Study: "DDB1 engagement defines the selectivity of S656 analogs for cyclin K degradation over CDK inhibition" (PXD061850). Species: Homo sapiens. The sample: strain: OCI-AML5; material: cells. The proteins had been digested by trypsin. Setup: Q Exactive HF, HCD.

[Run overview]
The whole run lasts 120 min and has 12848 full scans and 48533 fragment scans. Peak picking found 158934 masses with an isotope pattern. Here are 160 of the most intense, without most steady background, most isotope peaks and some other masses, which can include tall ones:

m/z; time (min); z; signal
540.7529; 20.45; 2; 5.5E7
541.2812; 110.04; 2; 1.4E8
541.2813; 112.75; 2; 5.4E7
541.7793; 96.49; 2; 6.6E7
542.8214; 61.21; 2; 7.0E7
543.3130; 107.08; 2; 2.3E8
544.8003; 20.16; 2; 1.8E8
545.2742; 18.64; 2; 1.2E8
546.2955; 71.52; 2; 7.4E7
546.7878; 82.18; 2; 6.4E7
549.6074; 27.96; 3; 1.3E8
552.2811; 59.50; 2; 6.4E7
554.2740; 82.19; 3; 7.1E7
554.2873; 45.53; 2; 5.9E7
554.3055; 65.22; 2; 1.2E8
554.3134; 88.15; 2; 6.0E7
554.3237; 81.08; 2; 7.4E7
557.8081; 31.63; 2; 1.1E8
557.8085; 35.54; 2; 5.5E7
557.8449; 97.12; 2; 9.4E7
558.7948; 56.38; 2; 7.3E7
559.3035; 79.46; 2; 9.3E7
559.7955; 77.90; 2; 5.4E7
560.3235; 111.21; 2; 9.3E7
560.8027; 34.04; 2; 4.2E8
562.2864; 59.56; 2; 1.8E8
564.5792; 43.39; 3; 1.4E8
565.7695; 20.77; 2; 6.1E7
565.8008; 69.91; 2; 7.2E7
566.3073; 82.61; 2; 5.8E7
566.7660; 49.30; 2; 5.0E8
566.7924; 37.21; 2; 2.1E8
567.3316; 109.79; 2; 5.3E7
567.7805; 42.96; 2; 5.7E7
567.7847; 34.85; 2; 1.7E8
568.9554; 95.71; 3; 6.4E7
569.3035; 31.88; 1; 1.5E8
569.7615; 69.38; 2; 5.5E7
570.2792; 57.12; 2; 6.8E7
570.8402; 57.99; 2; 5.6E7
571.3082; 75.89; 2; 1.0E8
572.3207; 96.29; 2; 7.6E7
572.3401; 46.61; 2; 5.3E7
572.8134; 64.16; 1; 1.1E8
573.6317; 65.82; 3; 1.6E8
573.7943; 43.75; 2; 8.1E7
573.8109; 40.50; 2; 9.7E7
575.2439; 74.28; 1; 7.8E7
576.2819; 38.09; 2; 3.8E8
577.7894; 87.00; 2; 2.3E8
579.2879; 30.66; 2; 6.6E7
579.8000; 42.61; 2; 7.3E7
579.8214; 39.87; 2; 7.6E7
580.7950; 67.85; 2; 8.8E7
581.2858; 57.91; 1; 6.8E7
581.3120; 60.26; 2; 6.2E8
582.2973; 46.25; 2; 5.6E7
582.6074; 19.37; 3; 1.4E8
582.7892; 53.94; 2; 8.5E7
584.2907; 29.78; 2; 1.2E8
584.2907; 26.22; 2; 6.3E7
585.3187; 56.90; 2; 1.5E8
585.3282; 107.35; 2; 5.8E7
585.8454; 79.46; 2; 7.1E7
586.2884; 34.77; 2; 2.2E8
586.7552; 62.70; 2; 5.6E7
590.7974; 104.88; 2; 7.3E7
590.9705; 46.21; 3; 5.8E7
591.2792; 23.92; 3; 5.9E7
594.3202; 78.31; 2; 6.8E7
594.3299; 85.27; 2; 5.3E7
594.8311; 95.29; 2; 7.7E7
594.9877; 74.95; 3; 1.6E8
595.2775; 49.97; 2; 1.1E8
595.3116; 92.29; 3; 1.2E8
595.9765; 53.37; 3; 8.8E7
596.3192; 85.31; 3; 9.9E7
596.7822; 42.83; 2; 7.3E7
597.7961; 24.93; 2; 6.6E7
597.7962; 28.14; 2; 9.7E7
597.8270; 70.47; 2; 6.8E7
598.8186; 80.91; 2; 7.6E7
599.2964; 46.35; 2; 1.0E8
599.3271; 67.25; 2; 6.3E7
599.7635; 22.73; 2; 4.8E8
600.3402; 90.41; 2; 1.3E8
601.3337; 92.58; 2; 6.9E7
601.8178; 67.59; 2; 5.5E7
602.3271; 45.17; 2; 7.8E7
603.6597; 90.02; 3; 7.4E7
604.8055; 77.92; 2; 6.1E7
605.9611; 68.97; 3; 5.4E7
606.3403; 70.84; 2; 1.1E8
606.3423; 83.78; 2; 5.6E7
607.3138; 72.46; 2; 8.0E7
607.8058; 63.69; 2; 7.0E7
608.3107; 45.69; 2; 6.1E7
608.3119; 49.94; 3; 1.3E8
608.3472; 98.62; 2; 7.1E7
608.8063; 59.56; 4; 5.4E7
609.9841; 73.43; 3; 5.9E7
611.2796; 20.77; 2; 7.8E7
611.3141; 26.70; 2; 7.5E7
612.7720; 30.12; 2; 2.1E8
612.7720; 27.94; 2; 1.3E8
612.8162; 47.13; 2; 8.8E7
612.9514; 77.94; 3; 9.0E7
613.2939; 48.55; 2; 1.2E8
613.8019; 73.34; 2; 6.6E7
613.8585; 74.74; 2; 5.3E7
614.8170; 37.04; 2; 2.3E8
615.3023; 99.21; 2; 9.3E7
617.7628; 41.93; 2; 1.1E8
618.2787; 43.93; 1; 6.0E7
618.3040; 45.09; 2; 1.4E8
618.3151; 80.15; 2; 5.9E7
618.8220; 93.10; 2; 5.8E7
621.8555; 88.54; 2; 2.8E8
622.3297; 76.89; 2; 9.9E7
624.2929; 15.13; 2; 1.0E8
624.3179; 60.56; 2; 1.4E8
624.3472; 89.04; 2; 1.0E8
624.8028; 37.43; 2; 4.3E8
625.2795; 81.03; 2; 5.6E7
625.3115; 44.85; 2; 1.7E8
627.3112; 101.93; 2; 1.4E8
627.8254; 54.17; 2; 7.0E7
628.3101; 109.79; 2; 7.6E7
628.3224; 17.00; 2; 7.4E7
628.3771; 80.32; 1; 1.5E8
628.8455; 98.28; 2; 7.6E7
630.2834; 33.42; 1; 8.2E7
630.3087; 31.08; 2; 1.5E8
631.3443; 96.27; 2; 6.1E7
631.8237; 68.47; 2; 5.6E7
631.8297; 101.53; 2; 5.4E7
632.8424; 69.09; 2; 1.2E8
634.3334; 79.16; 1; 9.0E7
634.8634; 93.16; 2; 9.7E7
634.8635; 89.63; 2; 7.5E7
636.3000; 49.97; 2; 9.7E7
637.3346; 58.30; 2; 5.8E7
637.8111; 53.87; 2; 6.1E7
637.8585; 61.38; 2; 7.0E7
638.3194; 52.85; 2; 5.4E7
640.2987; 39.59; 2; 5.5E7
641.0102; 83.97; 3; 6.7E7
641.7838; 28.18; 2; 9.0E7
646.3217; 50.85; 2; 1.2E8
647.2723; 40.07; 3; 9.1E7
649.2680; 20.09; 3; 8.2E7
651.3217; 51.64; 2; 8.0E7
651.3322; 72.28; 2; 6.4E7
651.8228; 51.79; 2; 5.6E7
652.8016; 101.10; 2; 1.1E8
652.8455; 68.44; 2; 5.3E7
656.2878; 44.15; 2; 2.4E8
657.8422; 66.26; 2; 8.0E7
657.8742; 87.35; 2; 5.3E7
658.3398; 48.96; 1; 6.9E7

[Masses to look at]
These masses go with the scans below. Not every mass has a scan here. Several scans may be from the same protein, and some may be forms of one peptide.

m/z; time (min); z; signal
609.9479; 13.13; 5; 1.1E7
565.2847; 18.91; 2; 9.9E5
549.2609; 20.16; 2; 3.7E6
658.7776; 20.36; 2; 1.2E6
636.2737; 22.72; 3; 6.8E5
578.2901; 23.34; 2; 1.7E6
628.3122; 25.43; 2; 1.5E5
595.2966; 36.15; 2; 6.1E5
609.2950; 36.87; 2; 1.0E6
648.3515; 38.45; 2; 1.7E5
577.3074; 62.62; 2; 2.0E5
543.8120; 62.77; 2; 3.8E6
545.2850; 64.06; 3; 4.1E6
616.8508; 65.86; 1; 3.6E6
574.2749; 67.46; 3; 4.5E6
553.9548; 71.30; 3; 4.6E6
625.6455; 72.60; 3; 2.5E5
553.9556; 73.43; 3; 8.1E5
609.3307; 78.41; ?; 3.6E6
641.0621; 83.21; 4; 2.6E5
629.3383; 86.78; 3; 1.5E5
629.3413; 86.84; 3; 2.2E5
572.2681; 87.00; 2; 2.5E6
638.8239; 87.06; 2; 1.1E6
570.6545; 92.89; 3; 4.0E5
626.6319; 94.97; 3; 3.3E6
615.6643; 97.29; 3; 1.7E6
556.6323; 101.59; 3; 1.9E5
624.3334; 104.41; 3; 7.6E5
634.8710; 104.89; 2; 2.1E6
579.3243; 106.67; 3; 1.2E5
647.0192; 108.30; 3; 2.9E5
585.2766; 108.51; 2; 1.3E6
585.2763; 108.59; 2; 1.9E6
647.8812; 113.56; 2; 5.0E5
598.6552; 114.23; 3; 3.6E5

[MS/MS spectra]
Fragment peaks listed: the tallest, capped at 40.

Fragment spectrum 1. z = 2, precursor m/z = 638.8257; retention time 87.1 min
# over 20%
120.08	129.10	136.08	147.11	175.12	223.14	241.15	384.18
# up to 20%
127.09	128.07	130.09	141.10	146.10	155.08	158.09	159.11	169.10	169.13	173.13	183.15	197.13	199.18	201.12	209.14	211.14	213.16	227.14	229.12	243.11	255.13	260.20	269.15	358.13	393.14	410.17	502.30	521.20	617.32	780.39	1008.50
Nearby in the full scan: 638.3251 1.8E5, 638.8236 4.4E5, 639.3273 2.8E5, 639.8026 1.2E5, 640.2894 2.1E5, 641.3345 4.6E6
Ion assignments:
  147.11 y1 +K
  260.20 y2 +I
  502.30 y4 +NQ
  617.32 y5 +D
  780.39 y6 +Y
  1008.50 y8 +DL
  269.15 b2 +(+26)-EL
  384.18 b3 +D
  129.10 y1-H2O
  130.09 y1-NH3
  128.07 a1
  241.15 a2
  201.12 int(LD-CO)
  229.12 int(LD)
  243.11 int(NQ)
  358.13 int(DNQ)
  393.14 int(YDN)
  521.20 int(YDNQ)
  136.08 immonium Y
Matches:
1. (+26)-ELDLYDNQIK | 90%
Source protein: Protein phosphatase 1 regulatory subunit 7 (PPP1R7, Q15435)

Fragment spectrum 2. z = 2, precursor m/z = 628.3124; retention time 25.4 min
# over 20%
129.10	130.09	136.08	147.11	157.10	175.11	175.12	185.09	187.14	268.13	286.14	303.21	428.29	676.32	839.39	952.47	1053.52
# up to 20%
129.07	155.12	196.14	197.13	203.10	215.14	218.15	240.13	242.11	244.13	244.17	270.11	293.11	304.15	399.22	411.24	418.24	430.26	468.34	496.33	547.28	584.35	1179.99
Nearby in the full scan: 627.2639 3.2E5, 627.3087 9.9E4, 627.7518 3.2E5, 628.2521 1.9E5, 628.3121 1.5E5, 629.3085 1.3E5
Ion assignments:
  175.12 y1 +R
  303.21 y2 +K
  418.24 y3 +D
  547.28 y4 +E
  676.32 y5 +E
  839.39 y6 +Y
  952.47 y7 +I
  1053.52 y8 +T
  203.10 b2 +TT
  304.15 b3 +T
  185.09 b2-H2O
  286.14 b3-H2O
  399.22 b4-H2O
  175.11 a2
  187.14 int(TI-CO)
  197.13 int(TI-H2O)
  215.14 int(TI)
  244.13 int(DK)
  293.11 int(YE)
  136.08 immonium Y
Matches:
1. TTTIYEEDKR | 99%
Source protein: Kinesin-like protein KIF23 (KIF23, Q02241)

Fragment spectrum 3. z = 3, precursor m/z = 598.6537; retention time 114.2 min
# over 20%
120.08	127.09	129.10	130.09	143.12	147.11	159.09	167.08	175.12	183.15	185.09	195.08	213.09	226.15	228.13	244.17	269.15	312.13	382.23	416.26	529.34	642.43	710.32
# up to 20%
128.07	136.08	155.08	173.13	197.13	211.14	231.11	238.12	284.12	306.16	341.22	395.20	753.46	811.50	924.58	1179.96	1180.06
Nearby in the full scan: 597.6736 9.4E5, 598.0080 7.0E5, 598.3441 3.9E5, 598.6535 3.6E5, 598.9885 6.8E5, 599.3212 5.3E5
Ion assignments:
  147.11 y1 +K
  244.17 y2 +P
  811.50 y7
  924.58 y8 +L
  213.09 b2 +(+26)-EG
  284.12 b3 +A
  129.10 y1-H2O
  130.09 y1-NH3
  226.15 y2-H2O
  195.08 b2-H2O
  128.07 a1
  185.09 a2
  228.13 int(IN)
  312.13 int(SSH)
  341.22 int(LIN)
  120.08 immonium F
Matches:
1. (+26)-EGAQFSSHLINLLNPK | 40%
2. something else | 60%
Source protein: Phospholipase A-2-activating protein (PLAA, Q9Y263), if the peptide is right

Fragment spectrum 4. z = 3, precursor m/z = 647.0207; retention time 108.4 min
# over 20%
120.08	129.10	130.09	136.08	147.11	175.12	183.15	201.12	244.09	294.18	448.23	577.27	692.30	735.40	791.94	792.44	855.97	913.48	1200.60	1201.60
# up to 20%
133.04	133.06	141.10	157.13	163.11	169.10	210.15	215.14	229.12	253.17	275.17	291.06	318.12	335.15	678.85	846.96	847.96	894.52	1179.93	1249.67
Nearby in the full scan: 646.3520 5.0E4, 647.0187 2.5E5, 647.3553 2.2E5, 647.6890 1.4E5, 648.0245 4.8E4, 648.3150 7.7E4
Ion assignments:
  175.12 y1 +R
  335.15 y2 +C(cam)
  448.23 y3 +L
  577.27 y4 +E
  692.30 y5 +D
  1200.60 y10
  678.85 y11^2+ +R
  735.40 y12^2+ +I
  791.94 y13^2+ +L
  855.97 y14^2+ +Q
  913.48 y15^2+ +D
  229.12 b2 +ID
  318.12 y2-NH3
  846.96 y14-H2O^2+
  201.12 a2
  133.04 immonium C(cam)
  792.44 y13^2+ isotope
  1201.60 y10 isotope
Matches:
1. IDQLIRPINALDELC(cam)R | 99%
Source protein: Phosphatidylinositol 3,4,5-trisphosphate-dependent Rac exchanger 1 protein (PREX1, Q8TCU6)

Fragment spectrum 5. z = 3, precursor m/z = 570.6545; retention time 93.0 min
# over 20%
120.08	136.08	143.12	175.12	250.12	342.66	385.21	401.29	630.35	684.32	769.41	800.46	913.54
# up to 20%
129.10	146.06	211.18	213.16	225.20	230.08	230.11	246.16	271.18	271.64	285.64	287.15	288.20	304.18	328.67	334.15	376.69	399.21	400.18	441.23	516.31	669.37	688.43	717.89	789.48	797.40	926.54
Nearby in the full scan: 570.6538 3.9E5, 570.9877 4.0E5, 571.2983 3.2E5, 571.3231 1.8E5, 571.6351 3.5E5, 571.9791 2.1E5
Ion assignments:
  175.12 y1 +R
  288.20 y2 +I
  401.29 y3 +I
  516.31 y4 +D
  630.35 y5 +N
  800.46 y7 +GI
  913.54 y8 +I
  304.18 b2 +FR
  441.23 b3 +H
  285.64 b4^2+ +E
  684.32 b5 +N
  342.66 b5^2+
  797.40 b6 +I
  399.21 b6^2+
  271.18 y2-NH3
  287.15 b2-NH3
  334.15 b5-NH3^2+
  769.41 a6
  230.08 int(ND)
  400.18 int(GIND)
  120.08 immonium F
Matches:
1. FRHENIIGINDIIR | 99%
Source protein: Mitogen-activated protein kinase 1 (MAPK1, P28482)

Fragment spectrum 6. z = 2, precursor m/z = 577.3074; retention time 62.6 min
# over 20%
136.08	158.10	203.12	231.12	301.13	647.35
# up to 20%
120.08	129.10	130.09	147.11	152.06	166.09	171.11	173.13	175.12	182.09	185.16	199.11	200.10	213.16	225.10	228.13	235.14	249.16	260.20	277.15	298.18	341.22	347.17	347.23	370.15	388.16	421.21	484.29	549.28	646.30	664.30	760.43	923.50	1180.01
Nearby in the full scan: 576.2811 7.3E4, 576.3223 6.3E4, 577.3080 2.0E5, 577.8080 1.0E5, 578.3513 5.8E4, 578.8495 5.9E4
Ion assignments:
  147.11 y1 +K
  260.20 y2 +L
  347.23 y3 +S
  484.29 y4 +H
  647.35 y5 +Y
  760.43 y6 +I
  923.50 y7 +Y
  231.12 b2 +MV
  129.10 y1-H2O
  130.09 y1-NH3
  203.12 a2
  225.10 int(HS)
  249.16 int(YI-CO)
  277.15 int(YI)
  301.13 int(YH)
  370.15 int(YHS-H2O)
  388.16 int(YHS)
  136.08 immonium Y
Matches:
1. MVYIYHSLK | 99%
Source protein: Ribosomal oxygenase 2 (RIOX2, Q8IUF8)

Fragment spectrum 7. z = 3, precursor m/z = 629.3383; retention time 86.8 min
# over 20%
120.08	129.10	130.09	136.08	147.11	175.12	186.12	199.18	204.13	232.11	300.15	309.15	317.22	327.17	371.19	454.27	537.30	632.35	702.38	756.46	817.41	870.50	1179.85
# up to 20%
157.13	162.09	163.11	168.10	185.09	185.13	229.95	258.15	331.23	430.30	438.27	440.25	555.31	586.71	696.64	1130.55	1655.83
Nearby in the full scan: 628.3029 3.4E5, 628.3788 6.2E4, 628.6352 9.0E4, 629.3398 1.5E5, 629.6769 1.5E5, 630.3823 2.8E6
Ion assignments:
  147.11 y1 +K
  204.13 y2 +G
  317.22 y3 +L
  430.30 y4 +I
  756.46 y7 +PTQ
  870.50 y8 +N
  454.27 b4
  555.31 b5 +T
  702.38 b6 +F
  817.41 b7 +D
  1130.55 b10 +QAN
  129.10 y1-H2O
  130.09 y1-NH3
  186.12 y2-H2O
  537.30 b5-H2O
  300.15 int(EAV)
  309.15 int(PTQ-H2O)
  327.17 int(PTQ)
  440.25 int(PTQI)
  120.08 immonium F
Matches:
1. (+26)-KEAVTFDQANPTQILGK | 25%
2. something else | 75%
Source protein: Phospholipase A-2-activating protein (PLAA, Q9Y263), if the peptide is right

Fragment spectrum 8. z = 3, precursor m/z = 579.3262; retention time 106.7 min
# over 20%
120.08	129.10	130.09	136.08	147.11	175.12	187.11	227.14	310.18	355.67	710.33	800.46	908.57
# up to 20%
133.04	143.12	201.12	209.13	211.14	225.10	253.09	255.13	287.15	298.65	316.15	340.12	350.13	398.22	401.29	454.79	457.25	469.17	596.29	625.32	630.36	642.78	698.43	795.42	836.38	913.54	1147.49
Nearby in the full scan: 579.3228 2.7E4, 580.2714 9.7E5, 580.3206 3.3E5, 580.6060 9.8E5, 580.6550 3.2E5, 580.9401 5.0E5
Against scan 5, this peptide measures about 26.02 Da heavier. Shared peaks include that scan's y1, y3, y5, y7 and y8. Shifted by that mass, divided by the ion's charge: scan 5's b4^2+ to 298.65, b5 to 710.33, b5^2+ to 355.67.
Ion assignments:
  175.12 y1 +R
  401.29 y3 +II
  630.36 y5 +ND
  800.46 y7 +GI
  913.54 y8 +I
  596.29 b4
  298.65 b4^2+
  710.33 b5 +N
  355.67 b5^2+
  120.08 immonium F
Matches:
1. (+26)-FRHENIIGINDIIR | 55%
2. something else | 45%
Source protein: Mitogen-activated protein kinase 1 (MAPK1, P28482), if the peptide is right

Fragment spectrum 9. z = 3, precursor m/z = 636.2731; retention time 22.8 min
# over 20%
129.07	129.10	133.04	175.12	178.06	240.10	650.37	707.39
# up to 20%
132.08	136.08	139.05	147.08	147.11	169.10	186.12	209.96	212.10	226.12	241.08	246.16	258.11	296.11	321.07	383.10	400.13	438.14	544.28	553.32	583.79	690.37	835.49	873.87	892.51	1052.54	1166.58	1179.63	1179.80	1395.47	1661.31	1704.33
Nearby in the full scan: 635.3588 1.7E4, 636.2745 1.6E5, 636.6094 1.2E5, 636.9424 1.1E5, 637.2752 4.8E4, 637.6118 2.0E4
Ion assignments:
  175.12 y1 +R
  246.16 y2 +A
  553.32 y4 +H(cam)L
  707.39 y6 +PG
  835.49 y7 +K
  892.51 y8 +G
  1052.54 y9 +C(cam)
  1166.58 y10 +N
  583.79 y10^2+
  258.11 b2 +EQ
  690.37 y6-NH3
  240.10 b2-H2O
  241.08 b2-NH3
  400.13 b3-H2O
  438.14 int(C(cam)YN)
  133.04 immonium C(cam)
  136.08 immonium Y
Matches:
1. EQC(cam)C(cam)YNC(cam)GKPGH(cam)LAR | 75%
2. something else | 25%
Source protein: CCHC-type zinc finger nucleic acid binding protein (CNBP, P62633), if the peptide is right

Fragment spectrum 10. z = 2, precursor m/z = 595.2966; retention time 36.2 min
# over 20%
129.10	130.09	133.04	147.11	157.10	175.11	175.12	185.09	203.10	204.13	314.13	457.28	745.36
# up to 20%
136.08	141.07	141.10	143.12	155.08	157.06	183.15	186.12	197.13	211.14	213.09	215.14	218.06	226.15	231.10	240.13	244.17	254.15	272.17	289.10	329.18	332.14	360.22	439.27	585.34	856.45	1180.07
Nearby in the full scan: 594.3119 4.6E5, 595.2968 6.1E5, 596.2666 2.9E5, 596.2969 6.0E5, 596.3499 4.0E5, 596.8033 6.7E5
Ion assignments:
  147.11 y1 +K
  204.13 y2 +G
  360.22 y4 +GV
  457.28 y5 +P
  585.34 y7 +GA
  745.36 y8 +C(cam)
  203.10 b2 +TT
  332.14 b3 +E
  129.10 y1-H2O
  130.09 y1-NH3
  186.12 y2-H2O
  185.09 b2-H2O
  314.13 b3-H2O
  175.11 a2
  155.08 int(PG)
  157.10 int(GV)
  213.09 int(TE-H2O)
  218.06 int(C(cam)G)
  231.10 int(TE)
  254.15 int(PGV)
  289.10 int(C(cam)GA)
  133.04 immonium C(cam)
Matches:
1. TTEIC(cam)GAPGVGK | 99%
Source protein: DNA repair protein RAD51 homolog 3 (RAD51C, O43502)

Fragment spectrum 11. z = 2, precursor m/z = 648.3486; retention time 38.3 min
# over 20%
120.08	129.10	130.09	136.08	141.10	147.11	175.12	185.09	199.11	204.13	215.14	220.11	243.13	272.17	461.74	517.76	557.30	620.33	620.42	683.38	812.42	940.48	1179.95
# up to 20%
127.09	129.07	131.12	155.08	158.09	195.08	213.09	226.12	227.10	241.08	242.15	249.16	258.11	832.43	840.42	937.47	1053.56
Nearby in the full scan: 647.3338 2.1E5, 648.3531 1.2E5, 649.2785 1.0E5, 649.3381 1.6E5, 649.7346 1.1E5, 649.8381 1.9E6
Ion assignments:
  175.12 y1 +R
  272.17 y2 +P
  683.38 y6
  812.42 y7 +E
  940.48 y8 +Q
  1053.56 y9 +L
  243.13 b2 +LE
  158.09 y1-NH3
  461.74 y8-H2O^2+
  215.14 a2
Matches:
1. LELQEGPEKPR | 99%
Source protein: Docking protein 2 (DOK2, O60496)

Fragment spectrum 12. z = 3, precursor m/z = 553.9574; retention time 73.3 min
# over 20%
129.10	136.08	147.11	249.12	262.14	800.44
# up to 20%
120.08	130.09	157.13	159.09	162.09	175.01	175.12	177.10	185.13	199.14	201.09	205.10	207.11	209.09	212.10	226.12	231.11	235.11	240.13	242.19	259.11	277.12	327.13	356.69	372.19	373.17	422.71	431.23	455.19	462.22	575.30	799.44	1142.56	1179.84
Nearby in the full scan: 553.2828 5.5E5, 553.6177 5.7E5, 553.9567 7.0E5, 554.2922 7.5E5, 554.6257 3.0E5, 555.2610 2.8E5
Ion assignments:
  147.11 y1 +K
  262.14 y2 +D
  462.22 y4 +AE
  575.30 y5 +L
  1142.56 y10
  277.12 b2 +(+26)-YS
  422.71 b7^2+
  129.10 y1-H2O
  130.09 y1-NH3
  373.17 y3-H2O
  259.11 b2-H2O
  372.19 b3-H2O
  356.69 b6-NH3^2+
  162.09 a1
  249.12 a2
  157.13 int(LA-CO)
  185.13 int(LA)
  201.09 int(AE)
  212.10 int(PN)
  242.19 int(LK)
  327.13 int(PND)
  455.19 int(PNDQ)
  136.08 immonium Y
Matches:
1. (+26)-YSLKPNDQILAEDK | 85%
2. something else | 15%
Source protein: Adenosine kinase (ADK, P55263)

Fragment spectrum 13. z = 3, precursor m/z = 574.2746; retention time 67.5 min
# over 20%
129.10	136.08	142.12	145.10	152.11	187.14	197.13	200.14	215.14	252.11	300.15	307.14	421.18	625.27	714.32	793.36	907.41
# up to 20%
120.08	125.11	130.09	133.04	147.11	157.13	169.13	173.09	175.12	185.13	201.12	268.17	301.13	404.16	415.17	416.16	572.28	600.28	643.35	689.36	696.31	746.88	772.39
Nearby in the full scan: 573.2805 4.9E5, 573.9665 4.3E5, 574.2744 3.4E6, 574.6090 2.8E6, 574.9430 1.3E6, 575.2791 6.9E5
Ion assignments:
  147.11 y1 +K
  307.14 y2 +C(cam)
  421.18 y3 +N
  625.27 y5 +GF
  696.31 y6 +A
  793.36 y7 +P
  907.41 y8 +N
  215.14 b2 +LT
  129.10 y1-H2O
  130.09 y1-NH3
  404.16 y3-NH3
  197.13 b2-H2O
  268.17 b3-H2O
  187.14 a2
  145.10 int(TA-CO)
  157.13 int(AL-CO)
  173.09 int(TA)
  185.13 int(AL)
  252.11 int(HN)
  300.15 int(ALD)
  301.13 int(YH)
  415.17 int(YHN)
  416.16 int(DYH)
  120.08 immonium F
  133.04 immonium C(cam)
  136.08 immonium Y
Matches:
1. LTALDYHNPAGFNC(cam)K | 99%
Source protein: RNA transcription, translation and transport factor protein (RTRAF, Q9Y224)

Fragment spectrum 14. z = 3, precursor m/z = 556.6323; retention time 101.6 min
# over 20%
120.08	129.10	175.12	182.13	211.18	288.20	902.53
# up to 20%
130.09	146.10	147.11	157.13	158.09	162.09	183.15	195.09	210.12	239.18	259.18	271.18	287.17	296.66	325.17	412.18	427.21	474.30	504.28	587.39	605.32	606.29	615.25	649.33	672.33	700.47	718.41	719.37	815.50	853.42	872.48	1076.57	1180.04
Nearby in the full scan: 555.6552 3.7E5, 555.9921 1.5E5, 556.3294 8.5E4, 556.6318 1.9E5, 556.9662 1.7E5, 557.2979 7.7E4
Ion assignments:
  175.12 y1 +R
  288.20 y2 +I
  504.28 y4 +TD
  605.32 y5 +T
  718.41 y6 +I
  872.48 y8 +GP
  1076.57 y10 +GF
  239.18 b2 +(+26)-VL
  296.66 b5^2+ +SEH
  649.33 b6 +G
  325.17 b6^2+
  853.42 b8 +FG
  427.21 b8^2+
  158.09 y1-NH3
  271.18 y2-NH3
  211.18 a2
  195.09 int(HG)
  120.08 immonium F
Matches:
1. (+26)-VLSEHGFGPITTDIR | 85%
2. something else | 15%
Source protein: Mitochondrial peptide methionine sulfoxide reductase (MSRA, Q9UJ68)

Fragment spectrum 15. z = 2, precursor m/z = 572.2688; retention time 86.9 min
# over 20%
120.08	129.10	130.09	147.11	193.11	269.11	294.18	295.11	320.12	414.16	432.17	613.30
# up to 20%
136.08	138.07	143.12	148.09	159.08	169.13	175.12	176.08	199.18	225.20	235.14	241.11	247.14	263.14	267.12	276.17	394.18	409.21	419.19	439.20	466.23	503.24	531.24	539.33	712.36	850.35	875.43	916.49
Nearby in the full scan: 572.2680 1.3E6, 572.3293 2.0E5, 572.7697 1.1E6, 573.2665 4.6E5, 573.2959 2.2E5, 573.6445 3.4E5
Ion assignments:
  147.11 y1 +K
  294.18 y2 +F
  409.21 y3 +D
  466.23 y4 +G
  613.30 y5 +F
  712.36 y6 +V
  875.43 y7 +Y
  269.11 b2 +HM
  432.17 b3 +Y
  531.24 b4 +V
  850.35 b7 +FGD
  129.10 y1-H2O
  130.09 y1-NH3
  276.17 y2-H2O
  414.16 b3-H2O
  241.11 a2
  503.24 a4
  235.14 int(YV-CO)
  247.14 int(VF)
  263.14 int(YV)
  267.12 int(MY-CO)
  295.11 int(MY)
  320.12 int(FGD)
  394.18 int(MYV)
  419.19 int(VFGD)
  120.08 immonium F
  136.08 immonium Y
Matches:
1. HMYVFGDFK | 99%
Source protein: Endoplasmic reticulum resident protein 44 (ERP44, Q9BS26)

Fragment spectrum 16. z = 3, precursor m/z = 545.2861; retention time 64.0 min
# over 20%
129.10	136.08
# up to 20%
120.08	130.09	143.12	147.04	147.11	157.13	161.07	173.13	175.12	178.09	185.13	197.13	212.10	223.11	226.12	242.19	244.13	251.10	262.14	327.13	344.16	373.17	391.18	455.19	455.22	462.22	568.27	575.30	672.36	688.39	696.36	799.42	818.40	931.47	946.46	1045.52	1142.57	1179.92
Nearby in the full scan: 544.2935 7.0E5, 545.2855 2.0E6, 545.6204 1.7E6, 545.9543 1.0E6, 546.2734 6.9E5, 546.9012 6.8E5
Compared with scan 12, the neutral mass is about 26.01 Da lighter. The peaks in common include that scan's y1, y2, y4, y5 and y10. Moved by the same mass: that scan's b2 to 251.10.
Ion assignments:
  147.11 y1 +K
  262.14 y2 +D
  391.18 y3 +E
  462.22 y4 +A
  575.30 y5 +L
  688.39 y6 +I
  931.47 y8 +DQ
  1045.52 y9 +N
  1142.57 y10 +P
  251.10 b2 +YS
  818.40 b7
  946.46 b8 +Q
  129.10 y1-H2O
  130.09 y1-NH3
  244.13 y2-H2O
  373.17 y3-H2O
  799.42 y7-NH3
  223.11 a2
  157.13 int(LA-CO)
  185.13 int(LA)
  212.10 int(PN)
  242.19 int(LK)
  327.13 int(PND)
  455.19 int(PNDQ)
  455.22 int(KPND)
  568.27 int(PNDQI)
  136.08 immonium Y
Matches:
1. YSLKPNDQILAEDK | 99%
Source protein: Adenosine kinase (ADK, P55263)

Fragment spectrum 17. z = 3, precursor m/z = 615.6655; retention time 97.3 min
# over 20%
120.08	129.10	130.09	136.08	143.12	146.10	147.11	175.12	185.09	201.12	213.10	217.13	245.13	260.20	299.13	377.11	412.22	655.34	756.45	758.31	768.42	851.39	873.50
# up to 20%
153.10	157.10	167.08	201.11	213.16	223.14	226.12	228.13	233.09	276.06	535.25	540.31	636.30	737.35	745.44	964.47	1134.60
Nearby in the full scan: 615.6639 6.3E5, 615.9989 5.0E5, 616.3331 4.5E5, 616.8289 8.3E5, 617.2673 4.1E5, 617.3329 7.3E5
Ion assignments:
  147.11 y1 +K
  260.20 y2 +L
  535.25 y4 +C(cam)D
  636.30 y5 +T
  737.35 y6 +T
  851.39 y7 +N
  964.47 y8 +L
  655.34 b6
  768.42 b7 +L
  129.10 y1-H2O
  130.09 y1-NH3
  201.12 a2
  299.13 int(PSN)
  377.11 int(TC(cam)D)
  412.22 int(PSNL)
Matches:
1. DLKPSNLLLNTTC(cam)DLK | 60%
2. DLKPSNLLINTTC(cam)DLK | 40%
These differ only by I and L, which have the same mass.
Source protein: Mitogen-activated protein kinase 1 (MAPK1, P28482) (or a close relative)

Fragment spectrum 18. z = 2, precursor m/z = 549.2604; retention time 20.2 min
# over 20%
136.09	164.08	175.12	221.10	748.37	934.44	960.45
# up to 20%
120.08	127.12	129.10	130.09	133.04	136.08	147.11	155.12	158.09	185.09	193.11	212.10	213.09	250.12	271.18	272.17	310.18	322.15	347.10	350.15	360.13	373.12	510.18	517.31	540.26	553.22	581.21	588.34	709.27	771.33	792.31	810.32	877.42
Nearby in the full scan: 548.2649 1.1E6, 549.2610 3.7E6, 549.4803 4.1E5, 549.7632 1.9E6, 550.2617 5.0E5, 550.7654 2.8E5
Ion assignments:
  175.12 y1 +R
  517.31 y4 +QTI
  588.34 y5 +A
  748.37 y6 +C(cam)
  877.42 y7 +E
  934.44 y8 +G
  164.08 b1 +(+26)-H
  221.10 b2 +G
  350.15 b3 +E
  510.18 b4 +C(cam)
  581.21 b5 +A
  709.27 b6 +Q
  810.32 b7 +T
  158.09 y1-NH3
  271.18 y2-NH3
  792.31 b7-H2O
  136.09 a1
  193.11 a2
  322.15 a3
  553.22 a5
  347.10 int(GEC(cam))
  360.13 int(C(cam)AQ)
  133.04 immonium C(cam)
Matches:
1. (+26)-HGEC(cam)AQTIR | 85%
2. something else | 15%
Source protein: Phospholipase A-2-activating protein (PLAA, Q9Y263)

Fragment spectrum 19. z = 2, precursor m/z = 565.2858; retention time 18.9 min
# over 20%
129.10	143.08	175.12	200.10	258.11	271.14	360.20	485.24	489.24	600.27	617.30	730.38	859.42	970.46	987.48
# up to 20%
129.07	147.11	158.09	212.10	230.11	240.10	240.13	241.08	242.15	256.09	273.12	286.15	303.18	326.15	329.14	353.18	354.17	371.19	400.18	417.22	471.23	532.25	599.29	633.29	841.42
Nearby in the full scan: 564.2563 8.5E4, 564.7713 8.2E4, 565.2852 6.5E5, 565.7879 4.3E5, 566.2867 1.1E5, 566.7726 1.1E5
Ion assignments:
  175.12 y1 +R
  303.18 y2 +Q
  360.20 y3 +G
  489.24 y4 +E
  617.30 y5 +Q
  730.38 y6 +L
  859.42 y7 +E
  987.48 y8 +Q
  143.08 b2 +AA
  271.14 b3 +Q
  400.18 b4 +E
  158.09 y1-NH3
  286.15 y2-NH3
  471.23 y4-H2O
  599.29 y5-H2O
  600.27 y5-NH3
  841.42 y7-H2O
  970.46 y8-NH3
  485.24 y8-H2O^2+
  200.10 int(AQ)
  230.11 int(QE-CO)
  240.10 int(QE-H2O)
  242.15 int(LQ)
  258.11 int(QE)
  329.14 int(AQE)
  353.18 int(QEL-H2O)
  371.19 int(QEL)
Matches:
1. AAQELQEGQR | 99%
Source protein: Cystathionine beta-synthase (CBS, P35520)

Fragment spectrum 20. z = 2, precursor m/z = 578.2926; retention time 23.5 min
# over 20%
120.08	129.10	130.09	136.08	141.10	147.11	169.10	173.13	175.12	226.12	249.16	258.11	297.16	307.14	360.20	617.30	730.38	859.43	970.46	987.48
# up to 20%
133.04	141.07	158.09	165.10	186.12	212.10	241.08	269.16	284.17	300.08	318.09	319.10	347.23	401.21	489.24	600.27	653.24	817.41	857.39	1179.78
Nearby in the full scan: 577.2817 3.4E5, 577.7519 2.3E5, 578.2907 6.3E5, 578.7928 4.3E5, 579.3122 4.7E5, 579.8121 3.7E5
Relative to scan 19, the neutral mass is about 26.01 Da heavier. Recurring here: that scan's y1, y3, y4, y5, y6, y7 and y8. Moved by the same mass: that scan's b2 to 169.10, b3 to 297.16.
Ion assignments:
  175.12 y1 +R
  360.20 y3 +GQ
  489.24 y4 +E
  617.30 y5 +Q
  730.38 y6 +L
  859.43 y7 +E
  987.48 y8 +Q
  169.10 b2 +(+26)-AA
  297.16 b3 +Q
  158.09 y1-NH3
  600.27 y5-NH3
  970.46 y8-NH3
  141.10 a2
  269.16 a3
  258.11 int(QE)
Matches:
1. (+26)-AAQELQEGQR | 80%
2. something else | 20%
Source protein: Cystathionine beta-synthase (CBS, P35520), if the peptide is right

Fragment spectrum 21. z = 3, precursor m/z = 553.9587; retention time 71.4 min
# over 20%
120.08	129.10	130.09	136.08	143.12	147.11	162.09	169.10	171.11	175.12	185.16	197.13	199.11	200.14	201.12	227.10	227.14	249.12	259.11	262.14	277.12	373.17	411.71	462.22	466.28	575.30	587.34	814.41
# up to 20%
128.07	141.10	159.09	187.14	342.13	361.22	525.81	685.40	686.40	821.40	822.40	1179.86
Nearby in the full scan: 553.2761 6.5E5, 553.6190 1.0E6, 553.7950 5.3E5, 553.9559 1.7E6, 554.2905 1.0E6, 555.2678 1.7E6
Ion assignments:
  147.11 y1 +K
  262.14 y2 +D
  462.22 y4 +AE
  575.30 y5 +L
  277.12 b2 +(+26)-YS
  129.10 y1-H2O
  130.09 y1-NH3
  373.17 y3-H2O
  259.11 b2-H2O
  162.09 a1
  249.12 a2
  136.08 immonium Y
Matches:
1. (+26)-YSLKPNDQILAEDK | 40%
2. something else | 60%
Source protein: Adenosine kinase (ADK, P55263), if the peptide is right

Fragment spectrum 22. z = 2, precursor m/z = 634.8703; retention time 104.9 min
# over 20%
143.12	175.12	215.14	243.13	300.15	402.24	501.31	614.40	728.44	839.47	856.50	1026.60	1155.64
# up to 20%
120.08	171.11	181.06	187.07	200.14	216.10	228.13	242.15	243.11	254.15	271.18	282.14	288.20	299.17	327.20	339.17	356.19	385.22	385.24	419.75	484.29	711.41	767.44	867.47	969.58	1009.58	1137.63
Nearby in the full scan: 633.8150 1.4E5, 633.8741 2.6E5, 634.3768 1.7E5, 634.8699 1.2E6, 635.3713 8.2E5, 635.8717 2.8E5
Ion assignments:
  175.12 y1 +R
  288.20 y2 +L
  402.24 y3 +N
  501.31 y4 +V
  614.40 y5 +L
  728.44 y6 +N
  856.50 y7 +Q
  969.58 y8 +L
  1026.60 y9 +G
  1155.64 y10 +E
  243.13 b2 +IE
  300.15 b3 +G
  271.18 y2-NH3
  385.22 y3-NH3
  484.29 y4-NH3
  711.41 y6-NH3
  839.47 y7-NH3
  1009.58 y9-NH3
  1137.63 y10-H2O
  282.14 b3-H2O
  215.14 a2
  143.12 int(GL-CO)
  171.11 int(GL)
  187.07 int(EG)
  200.14 int(NL-CO)
  228.13 int(NL)
  242.15 int(LQ)
  243.11 int(QN)
  299.17 int(GLQ)
  327.20 int(NLV)
  356.19 int(LQN)
Matches:
1. IEGLQNLVNLR | 99%
Source protein: Protein phosphatase 1 regulatory subunit 7 (PPP1R7, Q15435)

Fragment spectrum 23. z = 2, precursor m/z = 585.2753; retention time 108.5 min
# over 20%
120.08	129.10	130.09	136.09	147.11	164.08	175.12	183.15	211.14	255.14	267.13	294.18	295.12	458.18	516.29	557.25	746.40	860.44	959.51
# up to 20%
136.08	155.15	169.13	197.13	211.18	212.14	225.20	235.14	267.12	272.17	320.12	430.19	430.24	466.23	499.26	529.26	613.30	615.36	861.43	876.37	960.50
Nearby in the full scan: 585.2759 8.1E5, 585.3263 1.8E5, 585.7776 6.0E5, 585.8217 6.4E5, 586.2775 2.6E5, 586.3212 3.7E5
Relative to scan 15, the neutral mass is about 26.01 Da heavier. The peaks in common include that scan's y1, y2, y4 and y5. Moved by the same mass: that scan's b2 to 295.12, b3 to 458.18, b4 to 557.25, b7 to 876.37.
Ion assignments:
  147.11 y1 +K
  294.18 y2 +F
  466.23 y4 +GD
  613.30 y5 +F
  164.08 b1 +(+26)-H
  295.12 b2 +M
  458.18 b3 +Y
  557.25 b4 +V
  876.37 b7 +FGD
  129.10 y1-H2O
  130.09 y1-NH3
  136.09 a1
  267.13 a2
  430.19 a3
  529.26 a4
  320.12 int(FGD)
  120.08 immonium F
  136.08 immonium Y
Matches:
1. (+26)-HMYVFGDFK | 90%
Source protein: Endoplasmic reticulum resident protein 44 (ERP44, Q9BS26)

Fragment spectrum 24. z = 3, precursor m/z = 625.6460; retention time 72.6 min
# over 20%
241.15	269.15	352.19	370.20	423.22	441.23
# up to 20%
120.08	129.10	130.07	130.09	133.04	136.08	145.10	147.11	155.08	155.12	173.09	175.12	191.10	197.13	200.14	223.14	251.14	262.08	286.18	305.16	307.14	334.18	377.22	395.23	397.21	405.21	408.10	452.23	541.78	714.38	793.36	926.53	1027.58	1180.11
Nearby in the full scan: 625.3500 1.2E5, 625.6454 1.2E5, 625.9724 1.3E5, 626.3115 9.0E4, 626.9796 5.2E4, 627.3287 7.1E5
Ion assignments:
  147.11 y1 +K
  307.14 y2 +C(cam)
  793.36 y7
  155.12 b1 +(+26)-K
  541.78 b9^2+
  129.10 y1-H2O
  130.09 y1-NH3
  120.08 immonium F
  133.04 immonium C(cam)
  136.08 immonium Y
Matches:
1. (+26)-KLTALDYHNPAGFNC(cam)K | 30%
2. TC(cam)AYTNHTVLPEALER | 10%
3. something else | 60%
More than one peptide fits the precursor and some of the fragments.
Source protein: RNA transcription, translation and transport factor protein (RTRAF, Q9Y224), if the peptide is right

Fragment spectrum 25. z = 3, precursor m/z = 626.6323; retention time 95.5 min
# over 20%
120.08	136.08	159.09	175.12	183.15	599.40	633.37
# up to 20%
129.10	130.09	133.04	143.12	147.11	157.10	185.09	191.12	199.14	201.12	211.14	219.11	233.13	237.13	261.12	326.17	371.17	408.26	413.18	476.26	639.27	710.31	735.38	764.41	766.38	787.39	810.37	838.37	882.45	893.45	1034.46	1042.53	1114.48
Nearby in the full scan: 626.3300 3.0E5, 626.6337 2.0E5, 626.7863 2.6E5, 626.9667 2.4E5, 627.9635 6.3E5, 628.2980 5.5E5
Ion assignments:
  175.12 y1 +R
  633.37 y5
  764.41 y6 +M
  893.45 y7 +E
  413.18 b3 +(+26)-DRD
  639.27 b5 +PE
  710.31 b6 +A
  838.37 b7 +Q
  1114.48 b9 +FE
  810.37 a7
  199.14 int(VV)
  233.13 int(PY-CO)
  261.12 int(PY)
  120.08 immonium F
  136.08 immonium Y
Matches:
1. (+26)-DRDPEAQFEMPYVVR | 75%
2. something else | 25%
Source protein: Protein arginine N-methyltransferase 5 (PRMT5, O14744), if the peptide is right

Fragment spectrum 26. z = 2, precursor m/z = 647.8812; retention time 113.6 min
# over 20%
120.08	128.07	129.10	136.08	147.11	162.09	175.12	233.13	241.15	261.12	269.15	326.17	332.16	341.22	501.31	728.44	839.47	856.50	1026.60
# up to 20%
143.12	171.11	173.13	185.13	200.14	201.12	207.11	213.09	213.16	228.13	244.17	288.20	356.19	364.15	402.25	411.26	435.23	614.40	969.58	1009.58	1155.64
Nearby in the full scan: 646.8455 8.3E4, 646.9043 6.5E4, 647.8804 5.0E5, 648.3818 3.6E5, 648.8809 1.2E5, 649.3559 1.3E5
Compared with scan 22, the neutral mass is about 26.02 Da heavier. The peaks in common include that scan's y3, y4, y5, y6, y7, y8, y9 and y10. Moved by the same mass: that scan's b2 to 269.15, b3 to 326.17.
Ion assignments:
  175.12 y1 +R
  288.20 y2 +L
  402.25 y3 +N
  501.31 y4 +V
  614.40 y5 +L
  728.44 y6 +N
  856.50 y7 +Q
  969.58 y8 +L
  1026.60 y9 +G
  1155.64 y10 +E
  269.15 b2 +(+26)-IE
  326.17 b3 +G
  839.47 y7-NH3
  1009.58 y9-NH3
  241.15 a2
  143.12 int(GL-CO)
  171.11 int(GL)
  200.14 int(NL-CO)
  213.16 int(LV)
  228.13 int(NL)
  356.19 int(LQN)
Matches:
1. (+26)-IEGLQNLVNLR | 85%
2. something else | 15%
Source protein: Protein phosphatase 1 regulatory subunit 7 (PPP1R7, Q15435)

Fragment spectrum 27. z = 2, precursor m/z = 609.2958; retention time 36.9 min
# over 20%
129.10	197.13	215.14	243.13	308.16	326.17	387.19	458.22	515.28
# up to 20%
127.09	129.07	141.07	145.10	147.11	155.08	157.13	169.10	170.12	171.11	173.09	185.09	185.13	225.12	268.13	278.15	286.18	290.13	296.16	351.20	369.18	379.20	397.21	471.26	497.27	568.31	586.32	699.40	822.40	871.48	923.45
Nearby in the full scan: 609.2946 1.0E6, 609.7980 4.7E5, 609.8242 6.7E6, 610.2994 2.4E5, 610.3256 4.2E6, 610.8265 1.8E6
Ion assignments:
  147.11 y1 +K
  278.15 y2 +M
  822.40 y7
  923.45 y8 +T
  141.07 b2 +(+26)-GG
  129.10 y1-H2O
Matches:
1. (+26)-GGGPTSSEQIMK | 35%
2. something else | 65%
Source protein: Apoptosis regulator BAX (BAX, Q07812), if the peptide is right

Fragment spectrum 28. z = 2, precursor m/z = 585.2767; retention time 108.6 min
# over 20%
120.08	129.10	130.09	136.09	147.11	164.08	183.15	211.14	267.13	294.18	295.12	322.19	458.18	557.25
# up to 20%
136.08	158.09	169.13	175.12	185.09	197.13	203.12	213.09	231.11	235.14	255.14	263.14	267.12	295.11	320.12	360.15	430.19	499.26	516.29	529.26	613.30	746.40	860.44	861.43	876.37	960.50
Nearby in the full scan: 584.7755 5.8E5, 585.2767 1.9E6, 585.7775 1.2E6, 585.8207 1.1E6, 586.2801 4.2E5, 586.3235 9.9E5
The same precursor as scan 23 and at about the same time. Recurring here: that scan's b1, b2, b3, b4, b7, y1, y2 and y5.
Ion assignments:
  147.11 y1 +K
  294.18 y2 +F
  613.30 y5 +FGD
  164.08 b1 +(+26)-H
  295.12 b2 +M
  458.18 b3 +Y
  557.25 b4 +V
  876.37 b7 +FGD
  129.10 y1-H2O
  130.09 y1-NH3
  136.09 a1
  267.13 a2
  430.19 a3
  529.26 a4
  235.14 int(YV-CO)
  263.14 int(YV)
  267.12 int(MY-CO)
  295.11 int(MY)
  320.12 int(FGD)
  120.08 immonium F
  136.08 immonium Y
Matches:
1. (+26)-HMYVFGDFK | 90%
Source protein: Endoplasmic reticulum resident protein 44 (ERP44, Q9BS26)

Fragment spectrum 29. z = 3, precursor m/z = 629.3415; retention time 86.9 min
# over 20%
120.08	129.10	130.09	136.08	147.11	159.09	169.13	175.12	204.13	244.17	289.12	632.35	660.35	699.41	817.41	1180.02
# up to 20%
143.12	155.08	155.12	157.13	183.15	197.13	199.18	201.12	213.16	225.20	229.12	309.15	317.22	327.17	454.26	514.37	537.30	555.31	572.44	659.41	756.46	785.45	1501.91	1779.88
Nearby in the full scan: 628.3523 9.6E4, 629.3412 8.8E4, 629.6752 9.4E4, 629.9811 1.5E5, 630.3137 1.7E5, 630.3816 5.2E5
Ion assignments:
  147.11 y1 +K
  204.13 y2 +G
  317.22 y3 +L
  659.41 y6 +TQI
  756.46 y7 +P
  155.12 b1 +(+26)-K
  454.26 b4 +EAV
  555.31 b5 +T
  817.41 b7 +FD
  129.10 y1-H2O
  130.09 y1-NH3
  537.30 b5-H2O
  309.15 int(PTQ-H2O)
  327.17 int(PTQ)
  120.08 immonium F
Matches:
1. (+26)-KEAVTFDQANPTQILGK | 85%
2. something else | 15%
Source protein: Phospholipase A-2-activating protein (PLAA, Q9Y263)

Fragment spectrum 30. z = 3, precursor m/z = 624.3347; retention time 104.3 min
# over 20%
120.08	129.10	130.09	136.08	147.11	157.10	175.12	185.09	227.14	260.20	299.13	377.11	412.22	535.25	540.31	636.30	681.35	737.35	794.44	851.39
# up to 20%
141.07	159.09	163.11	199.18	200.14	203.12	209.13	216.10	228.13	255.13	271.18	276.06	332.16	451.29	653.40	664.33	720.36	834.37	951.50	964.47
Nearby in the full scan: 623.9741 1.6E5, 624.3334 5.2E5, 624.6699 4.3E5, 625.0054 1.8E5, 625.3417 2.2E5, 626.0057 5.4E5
Ion assignments:
  147.11 y1 +K
  260.20 y2 +L
  535.25 y4 +C(cam)D
  636.30 y5 +T
  737.35 y6 +T
  851.39 y7 +N
  964.47 y8 +L
  255.13 b2 +(+26)-DL
  681.35 b6
  794.44 b7 +L
  129.10 y1-H2O
  130.09 y1-NH3
  834.37 y7-NH3
  664.33 b6-NH3
  227.14 a2
  299.13 int(PSN)
  377.11 int(TC(cam)D)
  412.22 int(PSNL)
Matches:
1. (+26)-DLKPSNLLLNTTC(cam)DLK | 65%
2. (+26)-DLKPSNLLINTTC(cam)DLK | 25%
These differ only by I and L, which have the same mass.
Source protein: Mitogen-activated protein kinase 1 (MAPK1, P28482) (or a close relative)

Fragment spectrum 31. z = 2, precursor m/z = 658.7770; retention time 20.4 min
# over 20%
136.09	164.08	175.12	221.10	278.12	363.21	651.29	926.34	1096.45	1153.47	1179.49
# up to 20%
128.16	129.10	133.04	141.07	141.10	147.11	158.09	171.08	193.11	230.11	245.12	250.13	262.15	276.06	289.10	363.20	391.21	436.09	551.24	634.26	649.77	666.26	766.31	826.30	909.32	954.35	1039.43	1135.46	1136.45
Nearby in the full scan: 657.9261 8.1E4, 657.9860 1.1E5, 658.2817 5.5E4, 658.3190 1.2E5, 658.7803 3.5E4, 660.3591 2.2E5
Ion assignments:
  175.12 y1 +R
  262.15 y2 +S
  363.20 y3 +T
  651.29 y5 +C(cam)Q
  766.31 y6 +D
  926.34 y7 +C(cam)
  1039.43 y8 +I
  1096.45 y9 +G
  1153.47 y10 +G
  164.08 b1 +(+26)-H
  221.10 b2 +G
  278.12 b3 +G
  391.21 b4 +I
  551.24 b5 +C(cam)
  666.26 b6 +D
  826.30 b7 +C(cam)
  954.35 b8 +Q
  158.09 y1-NH3
  245.12 y2-NH3
  634.26 y5-NH3
  909.32 y7-NH3
  1135.46 y10-H2O
  1136.45 y10-NH3
  136.09 a1
  193.11 a2
  250.13 a3
  363.21 a4
  649.77 precursor-H2O^2+
  230.11 int(QT)
  276.06 int(C(cam)D)
  289.10 int(C(cam)Q)
  436.09 int(C(cam)DC(cam))
  133.04 immonium C(cam)
Matches:
1. (+26)-HGGIC(cam)DC(cam)QTSR | 85%
2. something else | 15%
Source protein: Mitochondrial-processing peptidase subunit alpha (PMPCA, Q10713)

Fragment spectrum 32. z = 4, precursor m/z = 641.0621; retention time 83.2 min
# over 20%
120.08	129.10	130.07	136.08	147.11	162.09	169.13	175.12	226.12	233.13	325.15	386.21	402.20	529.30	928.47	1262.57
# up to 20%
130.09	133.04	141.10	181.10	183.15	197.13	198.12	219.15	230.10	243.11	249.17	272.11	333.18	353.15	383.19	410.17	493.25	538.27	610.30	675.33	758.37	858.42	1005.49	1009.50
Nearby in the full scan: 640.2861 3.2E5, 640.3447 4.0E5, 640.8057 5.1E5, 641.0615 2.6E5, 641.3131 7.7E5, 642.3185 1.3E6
Ion assignments:
  175.12 y1 +R
  386.21 y3 +PN
  610.30 y5 +SH
  858.42 y7 +TF
  1005.49 y8 +F
  1262.57 y10 +PC(cam)
  538.27 b4
  675.33 b5 +H
  402.20 b6^2+ +Q
  493.25 b8-H2O^2+
  249.17 a2
  120.08 immonium F
  133.04 immonium C(cam)
Matches:
1. (+26)-LHNFHQLSAPQPC(cam)FTFSHPNR | 90%
Source protein: Protein arginine N-methyltransferase 5 (PRMT5, O14744)

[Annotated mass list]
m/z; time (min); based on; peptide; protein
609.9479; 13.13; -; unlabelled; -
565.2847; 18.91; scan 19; AAQELQEGQR; CBS
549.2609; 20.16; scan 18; (+26)-HGEC(cam)AQTIR; PLAA
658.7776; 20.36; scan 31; (+26)-HGGIC(cam)DC(cam)QTSR; PMPCA
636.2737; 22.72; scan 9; EQC(cam)C(cam)YNC(cam)GKPGH(cam)LAR (uncertain); CNBP, if the peptide is right
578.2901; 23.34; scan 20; (+26)-AAQELQEGQR (uncertain); CBS, if the peptide is right
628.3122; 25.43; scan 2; TTTIYEEDKR; KIF23
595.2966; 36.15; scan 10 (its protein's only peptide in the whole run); TTEIC(cam)GAPGVGK; RAD51C (rests on one peptide)
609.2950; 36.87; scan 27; (+26)-GGGPTSSEQIMK (only a guess); BAX, if the peptide is right
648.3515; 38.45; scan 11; LELQEGPEKPR; DOK2
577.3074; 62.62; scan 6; MVYIYHSLK; RIOX2
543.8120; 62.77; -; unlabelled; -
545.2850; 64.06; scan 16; YSLKPNDQILAEDK; ADK
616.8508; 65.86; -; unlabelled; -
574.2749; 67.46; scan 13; LTALDYHNPAGFNC(cam)K; RTRAF
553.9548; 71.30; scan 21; (+26)-YSLKPNDQILAEDK (only a guess); ADK, if the peptide is right
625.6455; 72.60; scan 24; (+26)-KLTALDYHNPAGFNC(cam)K (only a guess); RTRAF, if the peptide is right
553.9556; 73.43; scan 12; (+26)-YSLKPNDQILAEDK; ADK
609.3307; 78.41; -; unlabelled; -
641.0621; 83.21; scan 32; (+26)-LHNFHQLSAPQPC(cam)FTFSHPNR; PRMT5
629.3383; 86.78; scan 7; (+26)-KEAVTFDQANPTQILGK (only a guess); PLAA, if the peptide is right
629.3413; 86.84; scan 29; (+26)-KEAVTFDQANPTQILGK; PLAA
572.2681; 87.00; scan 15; HMYVFGDFK; ERP44
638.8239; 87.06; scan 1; (+26)-ELDLYDNQIK; PPP1R7
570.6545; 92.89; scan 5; FRHENIIGINDIIR; MAPK1
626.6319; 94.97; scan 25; (+26)-DRDPEAQFEMPYVVR (uncertain); PRMT5, if the peptide is right
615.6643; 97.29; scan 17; DLKPSNLLLNTTC(cam)DLK (I or L uncertain); MAPK1 (or a close relative)
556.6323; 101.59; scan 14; (+26)-VLSEHGFGPITTDIR; MSRA
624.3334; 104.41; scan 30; (+26)-DLKPSNLLLNTTC(cam)DLK (I or L uncertain); MAPK1 (or a close relative)
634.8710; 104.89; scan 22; IEGLQNLVNLR; PPP1R7
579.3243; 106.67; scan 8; (+26)-FRHENIIGINDIIR (uncertain); MAPK1, if the peptide is right
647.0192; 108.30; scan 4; IDQLIRPINALDELC(cam)R; PREX1
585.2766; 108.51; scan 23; (+26)-HMYVFGDFK; ERP44
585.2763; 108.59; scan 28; (+26)-HMYVFGDFK; ERP44
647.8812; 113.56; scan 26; (+26)-IEGLQNLVNLR; PPP1R7
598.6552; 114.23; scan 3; (+26)-EGAQFSSHLINLLNPK (only a guess); PLAA, if the peptide is right

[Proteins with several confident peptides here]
- Scans 1, 22 and 26: 2 peptides of Protein phosphatase 1 regulatory subunit 7 (PPP1R7, Q15435). These scans cover residues 124-133 and 245-255 of its 360 residues.
- Scans 5, 17 and 30: 2 peptides of Mitogen-activated protein kinase 1 (MAPK1, P28482). These scans cover residues 78-91 and 149-164 of its 360 residues. 1 of the peptides could also come from a close relative. Scan 8 may belong here too.
- Scans 18 and 29: 2 peptides of Phospholipase A-2-activating protein (PLAA, Q9Y263). These scans cover residues 260-268 and 538-554 of its 795 residues. Scans 3 and 7 may belong here too.